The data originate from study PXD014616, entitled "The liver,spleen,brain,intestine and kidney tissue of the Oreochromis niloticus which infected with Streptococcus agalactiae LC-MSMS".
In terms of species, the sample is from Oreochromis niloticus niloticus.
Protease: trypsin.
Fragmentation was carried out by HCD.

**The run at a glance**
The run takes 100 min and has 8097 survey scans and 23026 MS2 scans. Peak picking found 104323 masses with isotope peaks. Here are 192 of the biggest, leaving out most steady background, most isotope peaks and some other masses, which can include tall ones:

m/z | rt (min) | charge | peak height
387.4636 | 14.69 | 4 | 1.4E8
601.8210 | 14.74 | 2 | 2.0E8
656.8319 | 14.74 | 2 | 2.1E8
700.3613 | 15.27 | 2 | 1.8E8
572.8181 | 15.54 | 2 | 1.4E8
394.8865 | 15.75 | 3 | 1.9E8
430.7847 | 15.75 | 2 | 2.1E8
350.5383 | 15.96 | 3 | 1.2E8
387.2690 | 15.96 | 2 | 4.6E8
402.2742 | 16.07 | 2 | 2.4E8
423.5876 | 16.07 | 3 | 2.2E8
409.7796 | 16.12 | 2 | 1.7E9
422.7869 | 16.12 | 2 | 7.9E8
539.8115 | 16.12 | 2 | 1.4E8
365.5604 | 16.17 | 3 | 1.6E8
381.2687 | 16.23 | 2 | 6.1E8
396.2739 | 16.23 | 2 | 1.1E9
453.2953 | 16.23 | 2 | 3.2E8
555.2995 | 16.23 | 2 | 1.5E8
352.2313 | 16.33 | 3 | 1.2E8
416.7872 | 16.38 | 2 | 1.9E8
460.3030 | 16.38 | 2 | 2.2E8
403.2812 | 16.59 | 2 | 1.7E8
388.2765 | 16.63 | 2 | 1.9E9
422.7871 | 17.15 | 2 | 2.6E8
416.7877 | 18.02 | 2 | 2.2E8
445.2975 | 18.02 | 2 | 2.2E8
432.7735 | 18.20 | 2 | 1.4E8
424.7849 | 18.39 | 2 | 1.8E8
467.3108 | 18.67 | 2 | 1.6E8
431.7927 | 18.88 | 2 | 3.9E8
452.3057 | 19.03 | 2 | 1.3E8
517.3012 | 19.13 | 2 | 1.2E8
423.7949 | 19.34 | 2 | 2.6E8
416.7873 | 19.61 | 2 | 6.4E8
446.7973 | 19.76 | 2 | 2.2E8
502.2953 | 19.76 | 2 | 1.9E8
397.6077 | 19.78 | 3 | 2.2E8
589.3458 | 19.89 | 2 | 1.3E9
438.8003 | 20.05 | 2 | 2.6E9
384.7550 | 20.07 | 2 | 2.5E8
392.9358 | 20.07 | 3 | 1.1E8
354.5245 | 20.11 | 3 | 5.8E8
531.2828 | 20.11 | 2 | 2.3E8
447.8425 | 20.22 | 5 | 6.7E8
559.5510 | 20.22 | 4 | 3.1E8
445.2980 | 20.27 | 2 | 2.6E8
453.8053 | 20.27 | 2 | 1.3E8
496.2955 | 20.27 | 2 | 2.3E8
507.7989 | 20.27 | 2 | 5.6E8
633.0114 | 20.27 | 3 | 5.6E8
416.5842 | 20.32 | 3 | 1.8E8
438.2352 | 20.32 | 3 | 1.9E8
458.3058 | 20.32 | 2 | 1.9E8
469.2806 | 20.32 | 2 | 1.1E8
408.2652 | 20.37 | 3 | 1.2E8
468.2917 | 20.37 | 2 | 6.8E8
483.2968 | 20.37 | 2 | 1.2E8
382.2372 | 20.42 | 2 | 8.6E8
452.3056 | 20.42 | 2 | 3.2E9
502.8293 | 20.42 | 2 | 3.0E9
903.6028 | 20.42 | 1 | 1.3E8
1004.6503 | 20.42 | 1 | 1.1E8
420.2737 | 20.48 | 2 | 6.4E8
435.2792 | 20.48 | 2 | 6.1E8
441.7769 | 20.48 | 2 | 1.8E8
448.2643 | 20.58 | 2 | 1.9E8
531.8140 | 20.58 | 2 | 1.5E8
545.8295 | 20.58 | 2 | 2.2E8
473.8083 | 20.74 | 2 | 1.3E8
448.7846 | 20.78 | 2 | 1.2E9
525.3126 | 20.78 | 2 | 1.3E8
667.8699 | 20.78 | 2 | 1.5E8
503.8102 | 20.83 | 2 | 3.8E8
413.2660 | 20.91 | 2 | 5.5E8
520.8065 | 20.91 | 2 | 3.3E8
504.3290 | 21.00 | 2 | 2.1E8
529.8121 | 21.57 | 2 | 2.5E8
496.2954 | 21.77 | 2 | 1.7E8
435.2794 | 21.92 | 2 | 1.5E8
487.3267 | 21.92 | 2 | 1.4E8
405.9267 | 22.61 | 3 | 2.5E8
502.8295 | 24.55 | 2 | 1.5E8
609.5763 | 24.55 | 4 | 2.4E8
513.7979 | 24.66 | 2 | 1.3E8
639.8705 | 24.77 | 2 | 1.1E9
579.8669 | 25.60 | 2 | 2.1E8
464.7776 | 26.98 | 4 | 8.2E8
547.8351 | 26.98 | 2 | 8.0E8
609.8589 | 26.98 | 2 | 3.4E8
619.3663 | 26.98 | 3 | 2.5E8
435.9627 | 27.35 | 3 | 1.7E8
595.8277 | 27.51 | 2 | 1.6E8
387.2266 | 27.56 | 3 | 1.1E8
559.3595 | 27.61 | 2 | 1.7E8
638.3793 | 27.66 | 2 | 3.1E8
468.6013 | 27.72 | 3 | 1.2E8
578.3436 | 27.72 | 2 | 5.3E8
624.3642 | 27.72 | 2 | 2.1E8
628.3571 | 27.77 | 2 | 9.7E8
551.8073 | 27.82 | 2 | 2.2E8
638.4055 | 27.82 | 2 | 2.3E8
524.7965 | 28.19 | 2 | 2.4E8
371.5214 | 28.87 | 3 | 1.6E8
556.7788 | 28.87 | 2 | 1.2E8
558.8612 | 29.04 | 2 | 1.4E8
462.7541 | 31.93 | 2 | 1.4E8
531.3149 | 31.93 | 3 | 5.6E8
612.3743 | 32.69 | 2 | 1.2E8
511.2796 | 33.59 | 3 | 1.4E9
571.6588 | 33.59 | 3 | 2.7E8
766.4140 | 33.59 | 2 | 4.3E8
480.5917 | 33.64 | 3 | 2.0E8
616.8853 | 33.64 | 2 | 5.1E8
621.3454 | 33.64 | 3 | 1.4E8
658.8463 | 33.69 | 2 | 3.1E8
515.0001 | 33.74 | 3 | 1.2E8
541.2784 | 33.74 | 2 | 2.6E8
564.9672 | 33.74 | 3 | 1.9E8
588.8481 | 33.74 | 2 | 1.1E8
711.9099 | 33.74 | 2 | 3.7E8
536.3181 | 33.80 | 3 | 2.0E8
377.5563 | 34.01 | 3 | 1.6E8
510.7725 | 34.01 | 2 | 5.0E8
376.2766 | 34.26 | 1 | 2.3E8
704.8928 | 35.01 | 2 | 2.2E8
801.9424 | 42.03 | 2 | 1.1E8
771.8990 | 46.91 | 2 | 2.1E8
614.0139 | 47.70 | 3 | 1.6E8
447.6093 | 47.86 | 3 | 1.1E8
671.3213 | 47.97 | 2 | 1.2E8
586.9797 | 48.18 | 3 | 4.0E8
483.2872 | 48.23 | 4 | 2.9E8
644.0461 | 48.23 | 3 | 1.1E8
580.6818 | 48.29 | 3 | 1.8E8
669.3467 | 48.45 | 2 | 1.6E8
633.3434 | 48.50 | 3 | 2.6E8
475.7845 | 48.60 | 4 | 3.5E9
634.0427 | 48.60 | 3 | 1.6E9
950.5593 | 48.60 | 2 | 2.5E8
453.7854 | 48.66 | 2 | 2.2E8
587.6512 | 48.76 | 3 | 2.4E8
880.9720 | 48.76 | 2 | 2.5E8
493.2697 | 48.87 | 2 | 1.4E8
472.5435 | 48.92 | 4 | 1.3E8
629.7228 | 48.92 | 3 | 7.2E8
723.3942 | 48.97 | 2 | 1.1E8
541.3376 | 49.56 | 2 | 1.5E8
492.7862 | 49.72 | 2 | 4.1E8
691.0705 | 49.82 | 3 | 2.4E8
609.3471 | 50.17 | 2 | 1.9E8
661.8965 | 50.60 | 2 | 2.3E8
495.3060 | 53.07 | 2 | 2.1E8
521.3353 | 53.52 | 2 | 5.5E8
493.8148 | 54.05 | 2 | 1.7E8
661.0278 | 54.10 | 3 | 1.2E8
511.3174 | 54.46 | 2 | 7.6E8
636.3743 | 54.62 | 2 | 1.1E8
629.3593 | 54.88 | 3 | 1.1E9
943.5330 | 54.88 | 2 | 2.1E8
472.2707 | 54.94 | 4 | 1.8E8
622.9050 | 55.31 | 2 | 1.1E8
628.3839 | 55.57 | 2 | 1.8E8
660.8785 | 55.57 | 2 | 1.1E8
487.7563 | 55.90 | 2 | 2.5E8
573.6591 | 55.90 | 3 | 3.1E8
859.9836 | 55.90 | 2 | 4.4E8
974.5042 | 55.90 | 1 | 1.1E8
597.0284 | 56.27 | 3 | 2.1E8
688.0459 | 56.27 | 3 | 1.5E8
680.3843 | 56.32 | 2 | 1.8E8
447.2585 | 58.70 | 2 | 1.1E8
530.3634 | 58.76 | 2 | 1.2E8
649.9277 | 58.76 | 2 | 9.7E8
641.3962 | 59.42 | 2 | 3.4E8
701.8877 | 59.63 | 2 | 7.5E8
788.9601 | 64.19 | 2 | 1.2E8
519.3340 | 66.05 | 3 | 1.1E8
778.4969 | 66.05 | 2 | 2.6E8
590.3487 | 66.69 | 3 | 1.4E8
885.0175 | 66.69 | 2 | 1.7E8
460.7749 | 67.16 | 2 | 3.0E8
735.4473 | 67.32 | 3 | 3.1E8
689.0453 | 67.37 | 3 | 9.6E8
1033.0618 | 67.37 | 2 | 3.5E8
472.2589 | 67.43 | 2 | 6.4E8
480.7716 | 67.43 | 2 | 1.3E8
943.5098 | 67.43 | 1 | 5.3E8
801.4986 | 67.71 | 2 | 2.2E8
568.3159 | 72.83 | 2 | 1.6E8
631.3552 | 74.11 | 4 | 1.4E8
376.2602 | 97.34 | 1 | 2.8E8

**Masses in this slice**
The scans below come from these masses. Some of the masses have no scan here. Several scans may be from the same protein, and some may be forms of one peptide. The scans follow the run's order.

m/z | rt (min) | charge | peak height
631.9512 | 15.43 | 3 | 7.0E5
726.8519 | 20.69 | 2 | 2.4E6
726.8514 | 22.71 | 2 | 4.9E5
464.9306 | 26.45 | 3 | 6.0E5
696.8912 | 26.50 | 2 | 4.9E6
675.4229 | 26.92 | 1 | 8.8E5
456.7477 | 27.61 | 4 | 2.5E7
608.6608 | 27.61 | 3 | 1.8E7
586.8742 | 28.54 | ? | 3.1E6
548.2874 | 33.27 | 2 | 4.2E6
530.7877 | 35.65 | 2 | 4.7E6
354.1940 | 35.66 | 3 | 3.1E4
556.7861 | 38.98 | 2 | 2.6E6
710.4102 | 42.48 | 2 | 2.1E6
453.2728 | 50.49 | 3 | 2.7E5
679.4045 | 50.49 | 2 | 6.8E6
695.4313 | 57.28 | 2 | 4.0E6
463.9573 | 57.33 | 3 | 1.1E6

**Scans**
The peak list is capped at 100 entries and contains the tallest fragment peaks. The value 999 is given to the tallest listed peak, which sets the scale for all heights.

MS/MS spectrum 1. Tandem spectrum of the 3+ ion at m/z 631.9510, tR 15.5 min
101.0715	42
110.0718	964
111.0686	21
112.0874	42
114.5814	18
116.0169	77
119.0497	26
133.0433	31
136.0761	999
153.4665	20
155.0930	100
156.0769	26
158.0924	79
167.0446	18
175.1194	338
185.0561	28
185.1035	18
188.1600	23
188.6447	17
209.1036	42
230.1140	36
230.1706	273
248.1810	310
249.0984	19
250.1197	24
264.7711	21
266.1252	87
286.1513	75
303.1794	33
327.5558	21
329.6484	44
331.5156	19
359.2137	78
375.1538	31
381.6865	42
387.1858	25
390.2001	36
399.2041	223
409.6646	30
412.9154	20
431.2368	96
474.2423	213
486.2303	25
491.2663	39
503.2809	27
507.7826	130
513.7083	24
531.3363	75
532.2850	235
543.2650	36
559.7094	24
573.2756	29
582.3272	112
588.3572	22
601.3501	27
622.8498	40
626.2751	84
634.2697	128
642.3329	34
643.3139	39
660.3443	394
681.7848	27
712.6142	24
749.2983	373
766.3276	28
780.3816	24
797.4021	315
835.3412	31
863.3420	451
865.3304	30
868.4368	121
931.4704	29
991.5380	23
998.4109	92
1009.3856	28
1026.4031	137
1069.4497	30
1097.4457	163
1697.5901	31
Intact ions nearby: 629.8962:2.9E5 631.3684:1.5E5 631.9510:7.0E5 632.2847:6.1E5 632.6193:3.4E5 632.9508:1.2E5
Fragment annotation: 136.0761: imm Y, 110.0718: imm H, 863.3420: b5, 660.3443: y5, 749.2983: b4, 175.1194: y1, 797.4021: y6, 230.1706: cleaved tag, 532.2850: y4, 399.2041: y6(2+), 474.2423: b2, 1097.4457: b7, 1026.4031: b6, 634.2697: b3, 868.4368: y7, 431.2368: y3, 998.4109: a6, 266.1252: int(HQ), 626.2751: precursor-NH3(3+), 158.0924: y1-NH3, 359.2137: b1, 286.1513: y2-NH3, 209.1036: int(AH), 101.0715: imm Q, 112.0874: imm R-NH3, 643.3139: y5-NH3, 230.1140: int(QT), 390.2001: y6-H2O(2+), 642.3329: y5-H2O, 303.1794: y2, 835.3412: a5, 133.0433: imm C(cam), 1069.4497: a7, 573.2756: y9(2+), 1009.3856: b6-NH3, 681.7848: b9(2+), 486.2303: int(QTQQ), 780.3816: y6-NH3
Match: (+229.16)-EDC(+57.02)DNYAHQTQQR
P(correct): 99%
Source protein: Acetyl-CoA acyltransferase 2 (ACAA2, A0A669BQU6)

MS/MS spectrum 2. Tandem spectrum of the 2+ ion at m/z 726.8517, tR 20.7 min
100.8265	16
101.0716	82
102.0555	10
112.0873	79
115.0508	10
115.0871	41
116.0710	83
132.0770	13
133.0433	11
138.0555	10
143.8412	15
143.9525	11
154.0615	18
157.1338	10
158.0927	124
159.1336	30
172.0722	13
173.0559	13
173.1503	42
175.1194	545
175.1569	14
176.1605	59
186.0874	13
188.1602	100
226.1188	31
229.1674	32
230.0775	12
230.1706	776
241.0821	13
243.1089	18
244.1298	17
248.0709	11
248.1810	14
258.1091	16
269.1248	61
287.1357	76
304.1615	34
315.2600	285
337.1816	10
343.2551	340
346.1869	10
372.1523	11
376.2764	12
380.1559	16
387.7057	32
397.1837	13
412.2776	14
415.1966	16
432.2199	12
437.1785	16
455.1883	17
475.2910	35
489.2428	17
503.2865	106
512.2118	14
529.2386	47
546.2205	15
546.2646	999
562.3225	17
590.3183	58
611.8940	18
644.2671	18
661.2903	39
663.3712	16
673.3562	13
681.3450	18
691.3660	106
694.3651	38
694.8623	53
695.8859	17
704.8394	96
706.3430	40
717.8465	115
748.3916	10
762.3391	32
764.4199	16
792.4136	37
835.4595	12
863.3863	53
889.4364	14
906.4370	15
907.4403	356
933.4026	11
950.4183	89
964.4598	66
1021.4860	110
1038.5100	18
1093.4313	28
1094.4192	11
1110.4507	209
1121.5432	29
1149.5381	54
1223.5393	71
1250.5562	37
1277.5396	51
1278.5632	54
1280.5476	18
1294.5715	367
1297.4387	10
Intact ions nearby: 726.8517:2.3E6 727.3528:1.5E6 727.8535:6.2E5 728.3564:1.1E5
Fragment annotation: 546.2646: y5, 230.1706: cleaved tag, 175.1194: y1, 907.4403: b6, 343.2551: b1, 315.2600: a1, 1110.4507: y10, 158.0927: y1-NH3, 717.8465: precursor-H2O(2+), 1021.4860: b8, 691.3660: b4, 503.2865: b2, 950.4183: y9, 101.0716: imm Q, 112.0873: imm R-NH3, 287.1357: y2-NH3, 964.4598: b7, 590.3183: b3, 1149.5381: b9, 863.3863: y8, 529.2386: y5-NH3, 661.2903: y6, 792.4136: b5, 475.2910: a2, 304.1615: y2, 762.3391: y7, 1121.5432: a9, 1093.4313: y10-NH3, 243.1089: int(GGQ), 644.2671: y6-NH3, 562.3225: a3, 489.2428: y4, 764.4199: a5, 415.1966: y3-NH3, 258.1091: int(QE), 663.3712: a4, 889.4364: b6-H2O, 186.0874: int(GQ), 673.3562: b4-H2O, 173.0559: int(N(+0.98)G), 432.2199: y3, 230.0775: int(N(+0.98)GG), 248.0709: int(C(+57.02)S), 133.0433: imm C(cam), 372.1523: int(GGQE), 102.0555: imm E, 115.0508: int(GG)
Match: (+229.16)-IC(+57.02)STTN(+0.98)GGQER
P(correct): 99%
Source protein: Amine oxidase (LOC102077099, A0A669C3A3)

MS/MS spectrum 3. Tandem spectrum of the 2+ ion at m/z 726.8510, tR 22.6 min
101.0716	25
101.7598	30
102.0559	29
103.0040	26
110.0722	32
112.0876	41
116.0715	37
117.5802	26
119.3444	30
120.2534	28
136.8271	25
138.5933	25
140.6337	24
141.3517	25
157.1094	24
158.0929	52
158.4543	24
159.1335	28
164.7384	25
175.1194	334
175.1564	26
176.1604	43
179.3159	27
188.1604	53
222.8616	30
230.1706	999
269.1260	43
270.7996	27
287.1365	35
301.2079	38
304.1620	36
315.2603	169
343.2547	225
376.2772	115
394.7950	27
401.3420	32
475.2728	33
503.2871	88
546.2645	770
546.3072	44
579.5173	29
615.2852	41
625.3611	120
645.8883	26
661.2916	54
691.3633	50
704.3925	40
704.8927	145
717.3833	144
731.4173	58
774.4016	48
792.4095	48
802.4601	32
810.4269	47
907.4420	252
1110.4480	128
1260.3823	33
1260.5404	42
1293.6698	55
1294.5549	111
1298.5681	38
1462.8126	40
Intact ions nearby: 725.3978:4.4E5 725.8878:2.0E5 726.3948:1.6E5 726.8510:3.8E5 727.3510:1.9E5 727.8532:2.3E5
Same precursor as scan 2, but 2 min later. The peaks in common include scan 2's b4, b5, b6, y1, y2, y5, y6 and y10.
Fragment annotation: 230.1706: cleaved tag, 546.2645: y5, 175.1194: y1, 907.4420: b6, 343.2547: b1, 315.2603: a1, 1110.4480: y10, 503.2871: b2, 661.2916: y6, 158.0929: y1-NH3, 691.3633: b4, 774.4016: b5-H2O, 792.4095: b5, 112.0876: imm R-NH3, 304.1620: y2, 287.1365: y2-NH3, 102.0559: imm E, 101.0716: imm Q, 157.1094: y1-H2O
Match: (+229.16)-IC(+57.02)STTN(+0.98)GGQER
P(correct): 99%
Source protein: Amine oxidase (LOC102077099, A0A669C3A3)

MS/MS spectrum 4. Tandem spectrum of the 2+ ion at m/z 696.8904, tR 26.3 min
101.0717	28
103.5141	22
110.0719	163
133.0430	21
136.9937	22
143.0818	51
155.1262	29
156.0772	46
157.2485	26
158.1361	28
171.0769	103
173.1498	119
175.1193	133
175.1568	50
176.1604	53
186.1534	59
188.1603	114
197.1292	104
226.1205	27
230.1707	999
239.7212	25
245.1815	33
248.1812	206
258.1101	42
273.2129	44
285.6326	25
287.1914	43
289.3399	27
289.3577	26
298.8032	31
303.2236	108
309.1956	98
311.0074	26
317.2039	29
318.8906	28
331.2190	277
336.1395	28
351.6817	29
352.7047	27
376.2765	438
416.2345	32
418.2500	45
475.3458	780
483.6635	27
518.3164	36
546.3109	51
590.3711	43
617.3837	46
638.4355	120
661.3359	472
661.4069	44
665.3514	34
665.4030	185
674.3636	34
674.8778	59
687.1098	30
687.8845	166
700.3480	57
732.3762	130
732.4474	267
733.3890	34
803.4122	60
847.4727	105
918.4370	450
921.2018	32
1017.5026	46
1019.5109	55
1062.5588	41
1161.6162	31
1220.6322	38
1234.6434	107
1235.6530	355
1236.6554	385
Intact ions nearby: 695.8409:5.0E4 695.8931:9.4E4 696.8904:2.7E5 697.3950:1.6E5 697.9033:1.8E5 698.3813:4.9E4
Fragment annotation: 230.1707: cleaved tag, 475.3458: y2, 661.3359: b4, 918.4370: b7, 376.2765: y1, 331.2190: b1, 732.4474: y5, 687.8845: precursor-H2O(2+), 732.3762: b5, 303.2236: a1, 847.4727: y6, 803.4122: b6, 546.3109: b3, 143.0818: int(AA), 1017.5026: b8, 418.2500: b2, 661.4069: y4, 590.3711: y3, 258.1101: int(DAA), 1062.5588: y8, 518.3164: a3, 101.0717: imm Q
Match: (+229.16)-TSQDAADVK(+229.16)
P(correct): 99%
Source protein: Nuclear pore complex protein Nup93 (NUP93, A0A669D922)

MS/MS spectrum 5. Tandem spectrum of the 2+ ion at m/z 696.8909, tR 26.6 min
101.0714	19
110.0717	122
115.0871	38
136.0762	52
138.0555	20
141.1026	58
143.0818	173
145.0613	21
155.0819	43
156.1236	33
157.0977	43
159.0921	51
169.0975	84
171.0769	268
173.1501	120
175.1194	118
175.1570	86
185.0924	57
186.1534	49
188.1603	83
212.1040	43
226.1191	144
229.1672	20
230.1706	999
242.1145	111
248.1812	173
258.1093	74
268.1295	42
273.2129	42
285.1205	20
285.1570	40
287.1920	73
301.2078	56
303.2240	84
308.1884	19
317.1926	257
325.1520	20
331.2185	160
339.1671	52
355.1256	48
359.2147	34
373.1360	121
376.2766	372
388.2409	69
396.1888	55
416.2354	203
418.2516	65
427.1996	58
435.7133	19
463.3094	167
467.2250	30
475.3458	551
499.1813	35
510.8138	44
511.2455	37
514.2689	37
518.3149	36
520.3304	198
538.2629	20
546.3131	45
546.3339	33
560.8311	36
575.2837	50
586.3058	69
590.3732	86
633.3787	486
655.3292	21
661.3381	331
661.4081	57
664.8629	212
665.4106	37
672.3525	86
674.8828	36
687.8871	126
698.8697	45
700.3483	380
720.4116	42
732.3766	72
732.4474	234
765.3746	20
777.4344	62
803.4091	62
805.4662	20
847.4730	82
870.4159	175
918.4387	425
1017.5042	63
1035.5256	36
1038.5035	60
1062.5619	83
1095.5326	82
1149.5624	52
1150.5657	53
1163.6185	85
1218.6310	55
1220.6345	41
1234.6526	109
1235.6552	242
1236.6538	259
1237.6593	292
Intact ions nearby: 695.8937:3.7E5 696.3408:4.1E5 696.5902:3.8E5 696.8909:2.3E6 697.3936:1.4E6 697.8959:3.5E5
Same precursor as scan 4 and at about the same time. The peaks in common include scan 4's b8, y1, y2, y3, y4, y5, y6 and y8.
Fragment annotation: 230.1706: cleaved tag, 475.3458: y2, 918.4387: b7, 376.2766: y1, 661.3381: b4, 732.4474: y5, 331.2185: b1, 687.8871: precursor-H2O(2+), 373.1360: int(DAAD), 590.3732: y3, 303.2240: a1, 1062.5619: y8, 847.4730: y6, 258.1093: int(DAA), 732.3766: b5, 418.2516: b2, 1017.5042: b8, 803.4091: b6, 661.4081: y4, 546.3131: b3, 518.3149: a3, 101.0714: imm Q
Match: (+229.16)-TSQDAADVK(+229.16)
P(correct): 99%
Source protein: Nuclear pore complex protein Nup93 (NUP93, A0A669D922)

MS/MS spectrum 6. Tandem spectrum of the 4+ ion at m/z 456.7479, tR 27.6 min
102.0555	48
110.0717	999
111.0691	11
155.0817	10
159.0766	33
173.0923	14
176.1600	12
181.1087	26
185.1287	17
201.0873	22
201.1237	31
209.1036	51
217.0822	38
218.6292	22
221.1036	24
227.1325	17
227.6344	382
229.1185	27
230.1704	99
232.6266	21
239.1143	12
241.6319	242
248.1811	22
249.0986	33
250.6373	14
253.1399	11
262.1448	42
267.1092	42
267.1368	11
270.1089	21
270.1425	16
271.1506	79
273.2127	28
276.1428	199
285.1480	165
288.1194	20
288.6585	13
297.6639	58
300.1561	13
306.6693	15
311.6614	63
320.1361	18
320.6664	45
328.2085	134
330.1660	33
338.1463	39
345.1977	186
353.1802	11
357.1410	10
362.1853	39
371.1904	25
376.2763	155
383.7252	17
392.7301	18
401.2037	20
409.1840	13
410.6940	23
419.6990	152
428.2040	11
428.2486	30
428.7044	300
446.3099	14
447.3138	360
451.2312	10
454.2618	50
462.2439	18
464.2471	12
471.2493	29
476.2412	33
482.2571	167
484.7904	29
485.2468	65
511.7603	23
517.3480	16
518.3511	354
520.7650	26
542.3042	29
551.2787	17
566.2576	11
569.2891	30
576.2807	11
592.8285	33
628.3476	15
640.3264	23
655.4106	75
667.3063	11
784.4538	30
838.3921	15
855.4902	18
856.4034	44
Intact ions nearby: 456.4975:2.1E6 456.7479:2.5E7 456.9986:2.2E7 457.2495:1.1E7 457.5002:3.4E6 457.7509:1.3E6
Fragment annotation: 110.0717: imm H, 447.3138: y2, 518.3511: y3, 428.7044: b6(2+), 241.6319: b2(2+), 276.1428: b3-H2O(2+), 345.1977: b1, 482.2571: b2, 285.1480: b3(2+), 376.2763: y1, 419.6990: b6-H2O(2+), 328.2085: y4(2+), 230.1704: cleaved tag, 655.4106: y4, 485.2468: b7(2+), 311.6614: b4-H2O(2+), 209.1036: int(HA), 454.2618: a2, 102.0555: imm E, 320.6664: b4(2+), 856.4034: b6, 267.1092: int(EH), 362.1853: b5-H2O(2+), 338.1463: int(AEH), 217.0822: int(TD), 476.2412: b7-H2O(2+), 249.0986: int(EH-H2O), 159.0766: int(SA), 330.1660: int(TDL), 592.8285: y9(2+), 201.1237: int(DL-CO), 784.4538: y5, 569.2891: b3, 428.2486: y6(2+), 542.3042: y8(2+), 484.7904: y7(2+), 229.1185: int(DL), 520.7650: b8(2+), 181.1087: int(HA-CO), 371.1904: b5(2+), 511.7603: b8-H2O(2+), 640.3264: b4, 201.0873: int(AE), 232.6266: b2-H2O(2+), 270.1089: int(ATD-H2O), 288.1194: int(ATD), 401.2037: int(ATDL), 855.4902: y6, 320.1361: int(AEH-H2O), 392.7301: y5(2+), 383.7252: y5-H2O(2+), 185.1287: int(LA), 551.2787: b3-H2O, 628.3476: y10(2+), 838.3921: b6-H2O, 173.0923: int(AT), 300.1561: int(DLA), 409.1840: int(AEHA), 464.2471: b2-H2O, 239.1143: int(EH-CO), 576.2807: b9-H2O(2+), 155.0817: int(AT-H2O), 451.2312: int(LAEH)
Match: (+229.16)-DHSATDLAEHAAK(+229.16)
P(correct): 99%
Source protein: Acetyl-CoA acyltransferase 2 (ACAA2, A0A669BQU6)

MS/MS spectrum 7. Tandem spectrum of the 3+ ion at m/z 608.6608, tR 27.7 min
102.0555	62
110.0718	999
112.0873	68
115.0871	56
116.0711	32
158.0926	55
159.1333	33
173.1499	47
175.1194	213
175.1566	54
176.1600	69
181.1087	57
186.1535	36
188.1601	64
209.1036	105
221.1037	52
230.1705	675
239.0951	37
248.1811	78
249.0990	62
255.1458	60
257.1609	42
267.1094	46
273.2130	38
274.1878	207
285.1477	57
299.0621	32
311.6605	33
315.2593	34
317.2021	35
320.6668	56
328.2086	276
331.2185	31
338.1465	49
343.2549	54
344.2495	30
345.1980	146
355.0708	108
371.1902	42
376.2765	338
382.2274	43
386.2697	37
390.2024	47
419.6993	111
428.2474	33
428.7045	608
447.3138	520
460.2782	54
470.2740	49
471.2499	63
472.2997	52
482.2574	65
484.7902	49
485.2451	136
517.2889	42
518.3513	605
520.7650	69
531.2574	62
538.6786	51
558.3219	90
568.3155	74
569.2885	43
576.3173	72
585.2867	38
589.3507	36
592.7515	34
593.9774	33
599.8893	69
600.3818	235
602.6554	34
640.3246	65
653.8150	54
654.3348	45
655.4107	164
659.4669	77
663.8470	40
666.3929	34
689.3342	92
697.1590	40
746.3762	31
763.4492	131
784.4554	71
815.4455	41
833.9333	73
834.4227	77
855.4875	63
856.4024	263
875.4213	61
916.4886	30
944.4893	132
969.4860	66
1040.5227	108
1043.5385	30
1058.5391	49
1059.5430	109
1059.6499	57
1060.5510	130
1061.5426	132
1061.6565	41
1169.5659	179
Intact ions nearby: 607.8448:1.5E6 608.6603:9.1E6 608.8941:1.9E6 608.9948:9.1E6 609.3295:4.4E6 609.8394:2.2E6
The same neutral mass as scan 6, in a different charge state and at about the same time. The peaks in common include that scan's y2, y3, y4, y4(2+), y5, y6, y6(2+) and y7(2+).
Fragment annotation: 110.0718: imm H, 230.1705: cleaved tag, 428.7045: b6(2+), 518.3513: y3, 447.3138: y2, 376.2765: y1, 328.2086: y4(2+), 856.4024: b6, 1169.5659: b9, 655.4107: y4, 345.1980: b1, 485.2451: b7(2+), 419.6993: b6-H2O(2+), 1040.5227: b8, 209.1036: int(HA), 689.3342: b11(2+), 784.4554: y5, 520.7650: b8(2+), 969.4860: b7, 482.2574: b2, 640.3246: b4, 855.4875: y6, 102.0555: imm E, 249.0990: int(EH-H2O), 181.1087: int(HA-CO), 285.1477: b3(2+), 320.6668: b4(2+), 653.8150: b10(2+), 338.1465: int(AEH), 484.7902: y7(2+), 267.1094: int(EH), 569.2885: b3, 371.1902: b5(2+), 585.2867: b9(2+), 317.2021: a1, 602.6554: precursor-H2O(3+), 311.6605: b4-H2O(2+), 428.2474: y6(2+)
Match: (+229.16)-DHSATDLAEHAAK(+229.16)
P(correct): 99%
Source protein: Acetyl-CoA acyltransferase 2 (ACAA2, A0A669BQU6)

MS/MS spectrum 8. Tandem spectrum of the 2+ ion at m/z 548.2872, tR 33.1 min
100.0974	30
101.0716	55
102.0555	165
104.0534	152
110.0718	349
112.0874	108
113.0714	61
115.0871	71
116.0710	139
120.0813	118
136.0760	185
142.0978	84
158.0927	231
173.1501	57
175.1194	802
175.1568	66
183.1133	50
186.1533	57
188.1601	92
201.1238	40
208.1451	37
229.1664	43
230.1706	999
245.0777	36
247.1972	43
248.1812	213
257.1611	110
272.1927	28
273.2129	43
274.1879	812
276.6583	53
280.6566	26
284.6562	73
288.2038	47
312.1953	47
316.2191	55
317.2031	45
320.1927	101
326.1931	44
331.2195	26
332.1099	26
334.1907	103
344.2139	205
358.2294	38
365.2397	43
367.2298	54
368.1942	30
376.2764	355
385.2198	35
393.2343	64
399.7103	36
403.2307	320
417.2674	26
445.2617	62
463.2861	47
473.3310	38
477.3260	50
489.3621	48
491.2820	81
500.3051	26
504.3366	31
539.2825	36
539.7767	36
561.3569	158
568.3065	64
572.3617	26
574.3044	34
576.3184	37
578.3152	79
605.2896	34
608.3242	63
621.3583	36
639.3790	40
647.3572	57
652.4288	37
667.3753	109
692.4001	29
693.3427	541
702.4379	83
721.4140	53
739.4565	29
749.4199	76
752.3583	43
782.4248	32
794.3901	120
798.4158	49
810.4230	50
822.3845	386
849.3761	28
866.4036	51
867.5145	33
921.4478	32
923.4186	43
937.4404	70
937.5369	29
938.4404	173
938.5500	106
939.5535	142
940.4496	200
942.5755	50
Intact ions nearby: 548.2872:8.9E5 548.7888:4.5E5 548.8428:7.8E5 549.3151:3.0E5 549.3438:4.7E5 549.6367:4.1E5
Fragment annotation: 230.1706: cleaved tag, 274.1879: y2, 175.1194: y1, 693.3427: b4, 822.3845: b5, 403.2307: y3, 158.0927: y1-NH3, 344.2139: b1, 102.0555: imm E, 794.3901: a5, 120.0813: imm F, 257.1611: y2-NH3, 112.0874: imm R-NH3, 491.2820: b2, 578.3152: b3, 316.2191: a1, 463.2861: a2, 752.3583: y6, 539.7767: precursor-NH3(2+), 539.2825: precursor-H2O(2+), 385.2198: y3-H2O, 605.2896: y5, 921.4478: b6, 332.1099: int(SDE)
Match: (+229.16)-NFSDEVR
P(correct): 98%
Source protein: Nuclear pore complex protein Nup93 (NUP93, A0A669D922)

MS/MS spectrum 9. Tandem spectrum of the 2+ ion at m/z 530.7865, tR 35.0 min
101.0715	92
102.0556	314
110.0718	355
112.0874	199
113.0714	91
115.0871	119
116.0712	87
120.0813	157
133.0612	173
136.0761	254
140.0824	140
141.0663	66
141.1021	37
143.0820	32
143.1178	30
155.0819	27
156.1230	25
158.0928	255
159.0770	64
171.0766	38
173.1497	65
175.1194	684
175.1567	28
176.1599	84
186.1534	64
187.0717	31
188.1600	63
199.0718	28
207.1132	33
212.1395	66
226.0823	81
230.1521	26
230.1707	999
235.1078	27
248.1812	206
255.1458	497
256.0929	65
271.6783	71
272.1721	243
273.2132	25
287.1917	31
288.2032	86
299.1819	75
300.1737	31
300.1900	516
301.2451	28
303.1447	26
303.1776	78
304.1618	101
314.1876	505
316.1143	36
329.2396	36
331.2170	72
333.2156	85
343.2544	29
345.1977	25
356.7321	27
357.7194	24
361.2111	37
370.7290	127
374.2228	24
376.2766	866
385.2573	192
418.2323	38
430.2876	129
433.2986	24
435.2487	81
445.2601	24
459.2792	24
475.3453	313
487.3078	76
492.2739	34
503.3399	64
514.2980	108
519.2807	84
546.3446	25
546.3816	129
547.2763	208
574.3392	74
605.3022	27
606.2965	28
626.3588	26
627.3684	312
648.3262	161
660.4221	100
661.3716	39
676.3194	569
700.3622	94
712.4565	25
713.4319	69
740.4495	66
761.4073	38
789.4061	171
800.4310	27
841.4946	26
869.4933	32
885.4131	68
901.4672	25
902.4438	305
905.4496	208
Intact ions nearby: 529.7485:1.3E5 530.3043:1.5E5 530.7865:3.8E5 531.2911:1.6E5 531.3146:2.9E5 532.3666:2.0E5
Fragment annotation: 230.1707: cleaved tag, 175.1194: y1, 676.3194: b4, 255.1458: y2-NH3, 102.0556: imm E, 158.0928: y1-NH3, 272.1721: y2, 547.2763: b3, 112.0874: imm R-NH3, 385.2573: y3, 789.4061: b5, 648.3262: a4, 514.2980: y4, 700.3622: y6, 333.2156: a1, 519.2807: a3, 418.2323: b2, 761.4073: a5, 361.2111: b1, 316.1143: int(GEE)
Match: (+229.16)-MGEEIPR
P(correct): 99%
Source protein: Amine oxidase (LOC102077099, A0A669C3A3)

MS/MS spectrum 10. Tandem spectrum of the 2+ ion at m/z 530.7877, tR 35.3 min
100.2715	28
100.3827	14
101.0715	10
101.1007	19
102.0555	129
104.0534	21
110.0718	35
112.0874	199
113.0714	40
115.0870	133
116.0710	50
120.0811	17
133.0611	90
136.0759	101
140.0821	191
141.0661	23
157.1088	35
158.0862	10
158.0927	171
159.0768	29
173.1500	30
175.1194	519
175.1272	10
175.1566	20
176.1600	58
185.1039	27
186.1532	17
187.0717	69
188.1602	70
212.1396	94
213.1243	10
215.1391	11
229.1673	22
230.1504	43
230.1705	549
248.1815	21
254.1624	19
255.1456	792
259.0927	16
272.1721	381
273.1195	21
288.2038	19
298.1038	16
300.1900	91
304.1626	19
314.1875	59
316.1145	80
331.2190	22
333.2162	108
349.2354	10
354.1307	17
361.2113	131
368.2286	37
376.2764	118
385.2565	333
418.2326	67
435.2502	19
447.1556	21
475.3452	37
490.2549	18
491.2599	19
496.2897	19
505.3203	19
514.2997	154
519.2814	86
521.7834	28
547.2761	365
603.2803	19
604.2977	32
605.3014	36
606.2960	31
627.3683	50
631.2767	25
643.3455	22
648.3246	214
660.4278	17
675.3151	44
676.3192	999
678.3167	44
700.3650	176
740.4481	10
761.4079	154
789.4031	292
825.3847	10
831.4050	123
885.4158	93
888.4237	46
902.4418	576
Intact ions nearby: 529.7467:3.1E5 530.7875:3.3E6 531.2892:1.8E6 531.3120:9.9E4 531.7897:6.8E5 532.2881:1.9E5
Same precursor as scan 9 and at about the same time. The peaks in common include that scan's b3, b4, b5, y1, y2, y3, y4 and y6.
Fragment annotation: 676.3192: b4, 255.1456: y2-NH3, 230.1705: cleaved tag, 175.1194: y1, 272.1721: y2, 547.2761: b3, 385.2565: y3, 789.4031: b5, 648.3246: a4, 112.0874: imm R-NH3, 700.3650: y6, 158.0927: y1-NH3, 514.2997: y4, 761.4079: a5, 361.2113: b1, 102.0555: imm E, 333.2162: a1, 519.2814: a3, 316.1145: int(GEE), 187.0717: int(GE), 418.2326: b2, 368.2286: y3-NH3, 157.1088: y1-H2O, 159.0768: int(GE-CO), 521.7834: precursor-H2O(2+), 643.3455: y5, 104.0534: imm M, 254.1624: y2-H2O, 496.2897: y4-H2O, 259.0927: int(EE), 298.1038: int(GEE-H2O)
Match: (+229.16)-MGEEIPR
P(correct): 99%
Source protein: Amine oxidase (LOC102077099, A0A669C3A3)

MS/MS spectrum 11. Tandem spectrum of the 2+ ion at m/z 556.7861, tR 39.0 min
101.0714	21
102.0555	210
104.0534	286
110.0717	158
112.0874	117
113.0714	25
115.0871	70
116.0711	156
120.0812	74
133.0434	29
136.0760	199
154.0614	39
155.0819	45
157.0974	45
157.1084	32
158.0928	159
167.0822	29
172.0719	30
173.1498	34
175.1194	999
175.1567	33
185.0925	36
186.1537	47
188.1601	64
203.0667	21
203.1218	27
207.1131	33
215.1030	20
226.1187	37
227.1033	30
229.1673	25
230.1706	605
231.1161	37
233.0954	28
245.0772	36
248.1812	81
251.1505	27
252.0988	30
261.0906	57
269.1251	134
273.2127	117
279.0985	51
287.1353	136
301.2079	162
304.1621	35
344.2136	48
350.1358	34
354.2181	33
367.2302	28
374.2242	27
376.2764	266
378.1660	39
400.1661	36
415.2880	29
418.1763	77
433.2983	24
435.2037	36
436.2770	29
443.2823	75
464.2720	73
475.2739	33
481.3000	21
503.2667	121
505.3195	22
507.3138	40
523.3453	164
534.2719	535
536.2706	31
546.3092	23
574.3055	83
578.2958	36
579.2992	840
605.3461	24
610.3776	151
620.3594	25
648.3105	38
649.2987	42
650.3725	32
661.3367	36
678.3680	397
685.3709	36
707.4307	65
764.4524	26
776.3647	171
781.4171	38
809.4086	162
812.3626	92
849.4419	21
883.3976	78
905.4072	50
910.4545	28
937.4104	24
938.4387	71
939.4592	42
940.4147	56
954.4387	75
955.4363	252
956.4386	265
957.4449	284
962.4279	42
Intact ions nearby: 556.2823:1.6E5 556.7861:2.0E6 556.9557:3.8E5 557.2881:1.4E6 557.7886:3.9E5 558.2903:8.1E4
Fragment annotation: 175.1194: y1, 579.2992: b3, 230.1706: cleaved tag, 534.2719: y4, 678.3680: b4, 104.0534: imm M, 102.0555: imm E, 136.0760: imm Y, 301.2079: b1, 809.4086: b5, 158.0928: y1-NH3, 287.1353: y2-NH3, 273.2127: a1, 112.0874: imm R-NH3, 812.3626: y6, 418.1763: y3-NH3, 464.2720: b2, 261.0906: int(ME), 279.0985: int(YD), 649.2987: y5, 378.1660: int(YDV), 781.4171: a5, 231.1161: int(VM), 435.2037: y3, 304.1621: y2, 157.1084: y1-H2O, 650.3725: a4, 436.2770: a2, 233.0954: int(ME-CO), 203.1218: int(VM-CO), 215.1030: int(DV)
Match: (+229.16)-AYDVMER
P(correct): 99%
Source protein: Nuclear pore complex protein Nup93 (NUP93, A0A669D922)

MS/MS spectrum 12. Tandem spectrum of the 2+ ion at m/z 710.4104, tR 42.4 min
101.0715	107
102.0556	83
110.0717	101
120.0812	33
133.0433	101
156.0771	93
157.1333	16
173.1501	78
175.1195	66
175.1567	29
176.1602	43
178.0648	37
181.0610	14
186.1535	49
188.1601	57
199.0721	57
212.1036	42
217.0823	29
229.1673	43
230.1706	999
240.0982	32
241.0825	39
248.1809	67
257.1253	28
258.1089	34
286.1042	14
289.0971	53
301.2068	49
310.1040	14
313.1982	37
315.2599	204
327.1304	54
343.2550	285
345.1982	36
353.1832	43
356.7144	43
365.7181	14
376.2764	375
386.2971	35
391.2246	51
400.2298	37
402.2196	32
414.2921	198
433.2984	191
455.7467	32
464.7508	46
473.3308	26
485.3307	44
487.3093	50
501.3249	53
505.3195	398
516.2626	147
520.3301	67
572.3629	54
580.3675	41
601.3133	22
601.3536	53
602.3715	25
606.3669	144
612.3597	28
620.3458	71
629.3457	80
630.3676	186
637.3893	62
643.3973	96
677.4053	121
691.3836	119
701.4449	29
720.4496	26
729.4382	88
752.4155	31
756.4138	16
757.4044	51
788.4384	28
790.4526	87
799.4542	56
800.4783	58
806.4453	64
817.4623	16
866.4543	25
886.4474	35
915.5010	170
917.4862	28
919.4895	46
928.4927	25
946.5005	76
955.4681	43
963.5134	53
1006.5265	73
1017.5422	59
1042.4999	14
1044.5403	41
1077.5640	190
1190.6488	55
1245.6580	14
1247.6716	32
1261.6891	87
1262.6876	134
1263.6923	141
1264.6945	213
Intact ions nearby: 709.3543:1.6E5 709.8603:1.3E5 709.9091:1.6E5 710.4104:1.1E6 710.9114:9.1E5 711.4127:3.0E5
Fragment annotation: 230.1706: cleaved tag, 505.3195: y2, 376.2764: y1, 343.2550: b1, 315.2599: a1, 414.2921: b2, 1077.5640: y8, 630.3676: b4, 915.5010: b7, 691.3836: y4, 729.4382: b5, 790.4526: y5, 102.0556: imm E, 1006.5265: y7, 620.3458: y3, 800.4783: b6, 501.3249: b3, 487.3093: y2-H2O, 919.4895: y6, 1044.5403: b8, 386.2971: a2, 701.4449: a5, 612.3597: b4-H2O, 473.3308: a3, 602.3715: a4
Match: (+229.16)-IASEVADEK(+229.16)
P(correct): 99%
Source protein: Glycerol-3-phosphate dehydrogenase [NAD(+)] (LOC100698967, A0A669DNX4)

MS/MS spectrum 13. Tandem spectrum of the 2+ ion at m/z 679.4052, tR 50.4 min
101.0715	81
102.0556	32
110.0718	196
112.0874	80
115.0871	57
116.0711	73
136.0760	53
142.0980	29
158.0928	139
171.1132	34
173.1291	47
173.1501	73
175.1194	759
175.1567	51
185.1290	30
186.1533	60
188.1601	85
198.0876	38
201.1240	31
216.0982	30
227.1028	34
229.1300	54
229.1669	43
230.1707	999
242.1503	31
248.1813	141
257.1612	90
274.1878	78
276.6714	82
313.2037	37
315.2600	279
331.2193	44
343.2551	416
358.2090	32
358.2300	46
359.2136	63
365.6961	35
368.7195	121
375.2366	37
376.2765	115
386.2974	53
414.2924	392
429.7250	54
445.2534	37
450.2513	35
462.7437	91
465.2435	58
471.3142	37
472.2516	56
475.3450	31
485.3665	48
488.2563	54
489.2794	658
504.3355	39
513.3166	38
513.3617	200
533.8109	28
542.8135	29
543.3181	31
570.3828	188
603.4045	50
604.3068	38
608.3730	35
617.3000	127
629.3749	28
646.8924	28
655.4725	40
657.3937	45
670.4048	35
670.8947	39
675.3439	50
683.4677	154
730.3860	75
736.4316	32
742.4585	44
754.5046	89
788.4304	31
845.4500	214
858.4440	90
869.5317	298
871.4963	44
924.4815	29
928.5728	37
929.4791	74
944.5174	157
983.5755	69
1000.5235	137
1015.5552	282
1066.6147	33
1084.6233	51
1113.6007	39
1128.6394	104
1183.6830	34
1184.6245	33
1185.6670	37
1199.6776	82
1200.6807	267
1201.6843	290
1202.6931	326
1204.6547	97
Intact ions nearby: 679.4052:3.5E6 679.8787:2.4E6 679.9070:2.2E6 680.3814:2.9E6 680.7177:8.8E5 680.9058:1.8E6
Fragment annotation: 230.1707: cleaved tag, 175.1194: y1, 489.2794: y4, 343.2551: b1, 414.2924: b2, 869.5317: b7, 1015.5552: y10, 315.2600: a1, 845.4500: y8, 513.3617: b3, 570.3828: b4, 944.5174: y9, 683.4677: b5, 158.0928: y1-NH3, 257.1612: y2-NH3, 754.5046: b6, 112.0874: imm R-NH3, 274.1878: y2, 983.5755: b8, 472.2516: y4-NH3, 386.2974: a2, 1084.6233: b9, 675.3439: y6, 485.3665: a3, 173.1291: int(TV-CO), 655.4725: a5, 670.8947: precursor-NH3(2+), 604.3068: y5, 198.0876: int(NT-H2O), 375.2366: y3, 670.4048: precursor-H2O(2+), 171.1132: int(AV), 1183.6830: b10, 1066.6147: b9-H2O, 358.2090: y3-NH3, 242.1503: int(GLA), 788.4304: y7, 201.1240: int(TV), 185.1290: int(LA), 216.0982: int(NT)
Match: (+229.16)-LAVGLADNTVR
P(correct): 99%
Source protein: Splicing factor 3B subunit 3 (SF3B3, I3JYZ8)

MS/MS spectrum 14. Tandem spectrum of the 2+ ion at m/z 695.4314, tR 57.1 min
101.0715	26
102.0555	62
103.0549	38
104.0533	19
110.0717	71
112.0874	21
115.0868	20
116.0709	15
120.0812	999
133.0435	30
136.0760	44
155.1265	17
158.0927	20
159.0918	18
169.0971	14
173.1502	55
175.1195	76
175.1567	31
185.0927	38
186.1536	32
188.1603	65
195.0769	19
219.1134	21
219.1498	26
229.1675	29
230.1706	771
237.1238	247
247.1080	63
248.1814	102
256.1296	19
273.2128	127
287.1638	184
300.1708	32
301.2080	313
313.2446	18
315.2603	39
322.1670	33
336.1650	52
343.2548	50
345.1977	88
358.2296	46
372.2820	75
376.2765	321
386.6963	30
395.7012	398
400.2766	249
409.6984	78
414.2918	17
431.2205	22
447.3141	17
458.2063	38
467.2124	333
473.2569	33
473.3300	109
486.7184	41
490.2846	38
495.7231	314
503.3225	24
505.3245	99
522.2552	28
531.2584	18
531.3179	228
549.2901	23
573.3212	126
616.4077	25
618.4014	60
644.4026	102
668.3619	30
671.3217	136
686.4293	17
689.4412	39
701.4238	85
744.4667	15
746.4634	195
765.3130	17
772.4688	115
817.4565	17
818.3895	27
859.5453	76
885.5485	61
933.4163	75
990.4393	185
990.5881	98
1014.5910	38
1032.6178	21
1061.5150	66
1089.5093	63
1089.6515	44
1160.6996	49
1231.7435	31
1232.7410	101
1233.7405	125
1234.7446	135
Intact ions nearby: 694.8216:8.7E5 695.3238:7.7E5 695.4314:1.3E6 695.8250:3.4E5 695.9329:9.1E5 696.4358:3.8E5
Fragment annotation: 230.1706: cleaved tag, 376.2765: y1, 301.2080: b1, 400.2766: b2, 531.3179: b3, 746.4634: y5, 273.2128: a1, 644.4026: b4, 505.3245: y2, 990.5881: y7, 701.4238: b5, 859.5453: y6, 372.2820: a2, 102.0555: imm E, 885.5485: b7, 618.4014: y3, 1089.6515: y8, 689.4412: y4, 1014.5910: b8, 616.4077: a4, 503.3225: a3, 104.0533: imm M, 686.4293: precursor-H2O(2+)
Match: (+229.16)-AVMIGAIEK(+229.16)
P(correct): 99%
Source protein: Splicing factor 3B subunit 3 (SF3B3, I3JYZ8)

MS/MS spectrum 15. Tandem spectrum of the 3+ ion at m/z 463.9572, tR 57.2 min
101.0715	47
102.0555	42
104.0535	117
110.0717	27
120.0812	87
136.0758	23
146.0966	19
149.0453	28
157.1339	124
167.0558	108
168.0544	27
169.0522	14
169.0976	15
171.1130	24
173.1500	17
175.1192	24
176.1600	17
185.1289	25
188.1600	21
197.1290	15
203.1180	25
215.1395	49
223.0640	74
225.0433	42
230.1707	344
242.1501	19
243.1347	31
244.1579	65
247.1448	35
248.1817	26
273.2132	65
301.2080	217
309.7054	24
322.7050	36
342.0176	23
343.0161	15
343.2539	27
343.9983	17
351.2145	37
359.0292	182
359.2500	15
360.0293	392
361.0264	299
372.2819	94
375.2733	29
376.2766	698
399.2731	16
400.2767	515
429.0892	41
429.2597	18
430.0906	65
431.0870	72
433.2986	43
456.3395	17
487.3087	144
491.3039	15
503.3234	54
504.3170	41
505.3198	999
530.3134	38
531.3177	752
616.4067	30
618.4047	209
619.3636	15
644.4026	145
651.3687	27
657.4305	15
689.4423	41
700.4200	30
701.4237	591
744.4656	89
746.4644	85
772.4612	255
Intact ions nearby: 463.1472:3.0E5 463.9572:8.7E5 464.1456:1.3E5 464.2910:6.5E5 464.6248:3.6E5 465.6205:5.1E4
Same neutral mass as scan 14, in a different charge state and at about the same time. Recurring here: that scan's b3, b4, b5, y1, y2, y3, y4 and y5.
Fragment annotation: 505.3198: y2, 531.3177: b3, 376.2766: y1, 701.4237: b5, 400.2767: b2, 230.1707: cleaved tag, 772.4612: b6, 301.2080: b1, 618.4047: y3, 644.4026: b4, 487.3087: y2-H2O, 157.1339: int(AI-CO), 104.0535: imm M, 372.2819: a2, 744.4656: a6, 746.4644: y5, 273.2132: a1, 244.1579: y2-H2O(2+), 503.3234: a3, 215.1395: int(IE-CO), 102.0555: imm E, 689.4423: y4, 243.1347: int(IE), 616.4067: a4, 185.1289: int(AI), 171.1130: int(IG), 309.7054: y3(2+), 242.1501: int(IGA), 359.2500: y1-NH3
Match: (+229.16)-AVMIGAIEK(+229.16)
P(correct): 99%
Source protein: Splicing factor 3B subunit 3 (SF3B3, I3JYZ8)

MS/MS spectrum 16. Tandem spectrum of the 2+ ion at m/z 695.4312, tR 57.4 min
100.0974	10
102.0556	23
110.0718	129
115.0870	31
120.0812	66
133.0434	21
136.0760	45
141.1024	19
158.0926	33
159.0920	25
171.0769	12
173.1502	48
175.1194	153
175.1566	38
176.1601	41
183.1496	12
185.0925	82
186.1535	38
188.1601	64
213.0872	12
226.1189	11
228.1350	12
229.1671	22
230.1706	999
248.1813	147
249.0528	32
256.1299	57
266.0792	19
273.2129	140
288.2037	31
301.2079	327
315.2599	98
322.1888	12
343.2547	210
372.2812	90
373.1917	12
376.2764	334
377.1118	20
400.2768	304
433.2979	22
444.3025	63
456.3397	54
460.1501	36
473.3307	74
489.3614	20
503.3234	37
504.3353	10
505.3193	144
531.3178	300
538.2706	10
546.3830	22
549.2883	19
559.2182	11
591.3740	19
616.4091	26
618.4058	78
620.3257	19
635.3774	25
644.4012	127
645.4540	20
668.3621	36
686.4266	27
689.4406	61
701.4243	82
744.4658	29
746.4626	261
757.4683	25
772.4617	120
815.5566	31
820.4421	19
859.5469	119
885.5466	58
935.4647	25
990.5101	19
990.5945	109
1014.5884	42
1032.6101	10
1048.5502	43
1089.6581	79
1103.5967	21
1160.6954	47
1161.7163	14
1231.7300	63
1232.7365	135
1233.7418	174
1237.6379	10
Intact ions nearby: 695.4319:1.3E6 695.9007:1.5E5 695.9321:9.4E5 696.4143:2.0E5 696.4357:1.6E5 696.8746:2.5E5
The same precursor as scan 14 and at about the same time. The peaks in common include that scan's y1, y2, y3, y4, y5, y6, y7 and y8.
Fragment annotation: 230.1706: cleaved tag, 376.2764: y1, 301.2079: b1, 400.2768: b2, 531.3178: b3, 746.4626: y5, 505.3193: y2, 273.2129: a1, 644.4012: b4, 772.4617: b6, 859.5469: y6, 990.5945: y7, 372.2812: a2, 701.4243: b5, 1089.6581: y8, 618.4058: y3, 689.4406: y4, 885.5466: b7, 1014.5884: b8, 503.3234: a3, 744.4658: a6, 686.4266: precursor-H2O(2+), 616.4091: a4, 102.0556: imm E, 373.1917: int(MIGA)
Match: (+229.16)-AVMIGAIEK(+229.16)
P(correct): 99%
Source protein: Splicing factor 3B subunit 3 (SF3B3, I3JYZ8)

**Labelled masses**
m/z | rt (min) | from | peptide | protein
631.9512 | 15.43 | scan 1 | (+229.16)-EDC(+57.02)DNYAHQTQQR | ACAA2
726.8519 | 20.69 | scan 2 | (+229.16)-IC(+57.02)STTN(+0.98)GGQER | Amine oxidase (A0A669C3A3)
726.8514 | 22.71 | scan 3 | (+229.16)-IC(+57.02)STTN(+0.98)GGQER | Amine oxidase (A0A669C3A3)
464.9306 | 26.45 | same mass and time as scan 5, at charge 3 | (+229.16)-TSQDAADVK(+229.16) | NUP93
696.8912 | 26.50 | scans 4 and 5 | (+229.16)-TSQDAADVK(+229.16) | NUP93
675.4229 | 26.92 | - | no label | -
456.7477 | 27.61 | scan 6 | (+229.16)-DHSATDLAEHAAK(+229.16) | ACAA2
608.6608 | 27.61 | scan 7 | (+229.16)-DHSATDLAEHAAK(+229.16) | ACAA2
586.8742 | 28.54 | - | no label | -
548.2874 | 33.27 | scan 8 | (+229.16)-NFSDEVR | NUP93
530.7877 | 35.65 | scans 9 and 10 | (+229.16)-MGEEIPR | Amine oxidase (A0A669C3A3)
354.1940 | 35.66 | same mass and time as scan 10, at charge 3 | (+229.16)-MGEEIPR | Amine oxidase (A0A669C3A3)
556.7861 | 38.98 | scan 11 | (+229.16)-AYDVMER | NUP93
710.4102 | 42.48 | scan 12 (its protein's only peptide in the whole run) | (+229.16)-IASEVADEK(+229.16) | Glycerol-3-phosphate dehydrogenase [NAD(+)] (A0A669DNX4) (rests on one peptide)
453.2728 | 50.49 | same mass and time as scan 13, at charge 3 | (+229.16)-LAVGLADNTVR | SF3B3
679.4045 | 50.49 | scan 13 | (+229.16)-LAVGLADNTVR | SF3B3
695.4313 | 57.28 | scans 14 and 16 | (+229.16)-AVMIGAIEK(+229.16) | SF3B3
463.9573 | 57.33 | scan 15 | (+229.16)-AVMIGAIEK(+229.16) | SF3B3

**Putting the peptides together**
- Scans 1, 6 and 7: 2 peptides of Acetyl-CoA acyltransferase 2 (ACAA2, A0A669BQU6). These scans cover residues 34-46 and 185-197 of its 404 residues.
- Scans 2, 3, 9 and 10: 2 peptides of Amine oxidase (LOC102077099, A0A669C3A3). These scans cover residues 122-128 and 195-205 of its 535 residues.
- Scans 4, 5, 8 and 11: 3 peptides of Nuclear pore complex protein Nup93 (NUP93, A0A669D922). These scans cover residues 51-59, 711-717 and 737-743 of its 820 residues.
- Scans 13, 14, 15 and 16: 2 peptides of Splicing factor 3B subunit 3 (SF3B3, I3JYZ8). These scans cover residues 129-137 and 605-615 of its 1217 residues.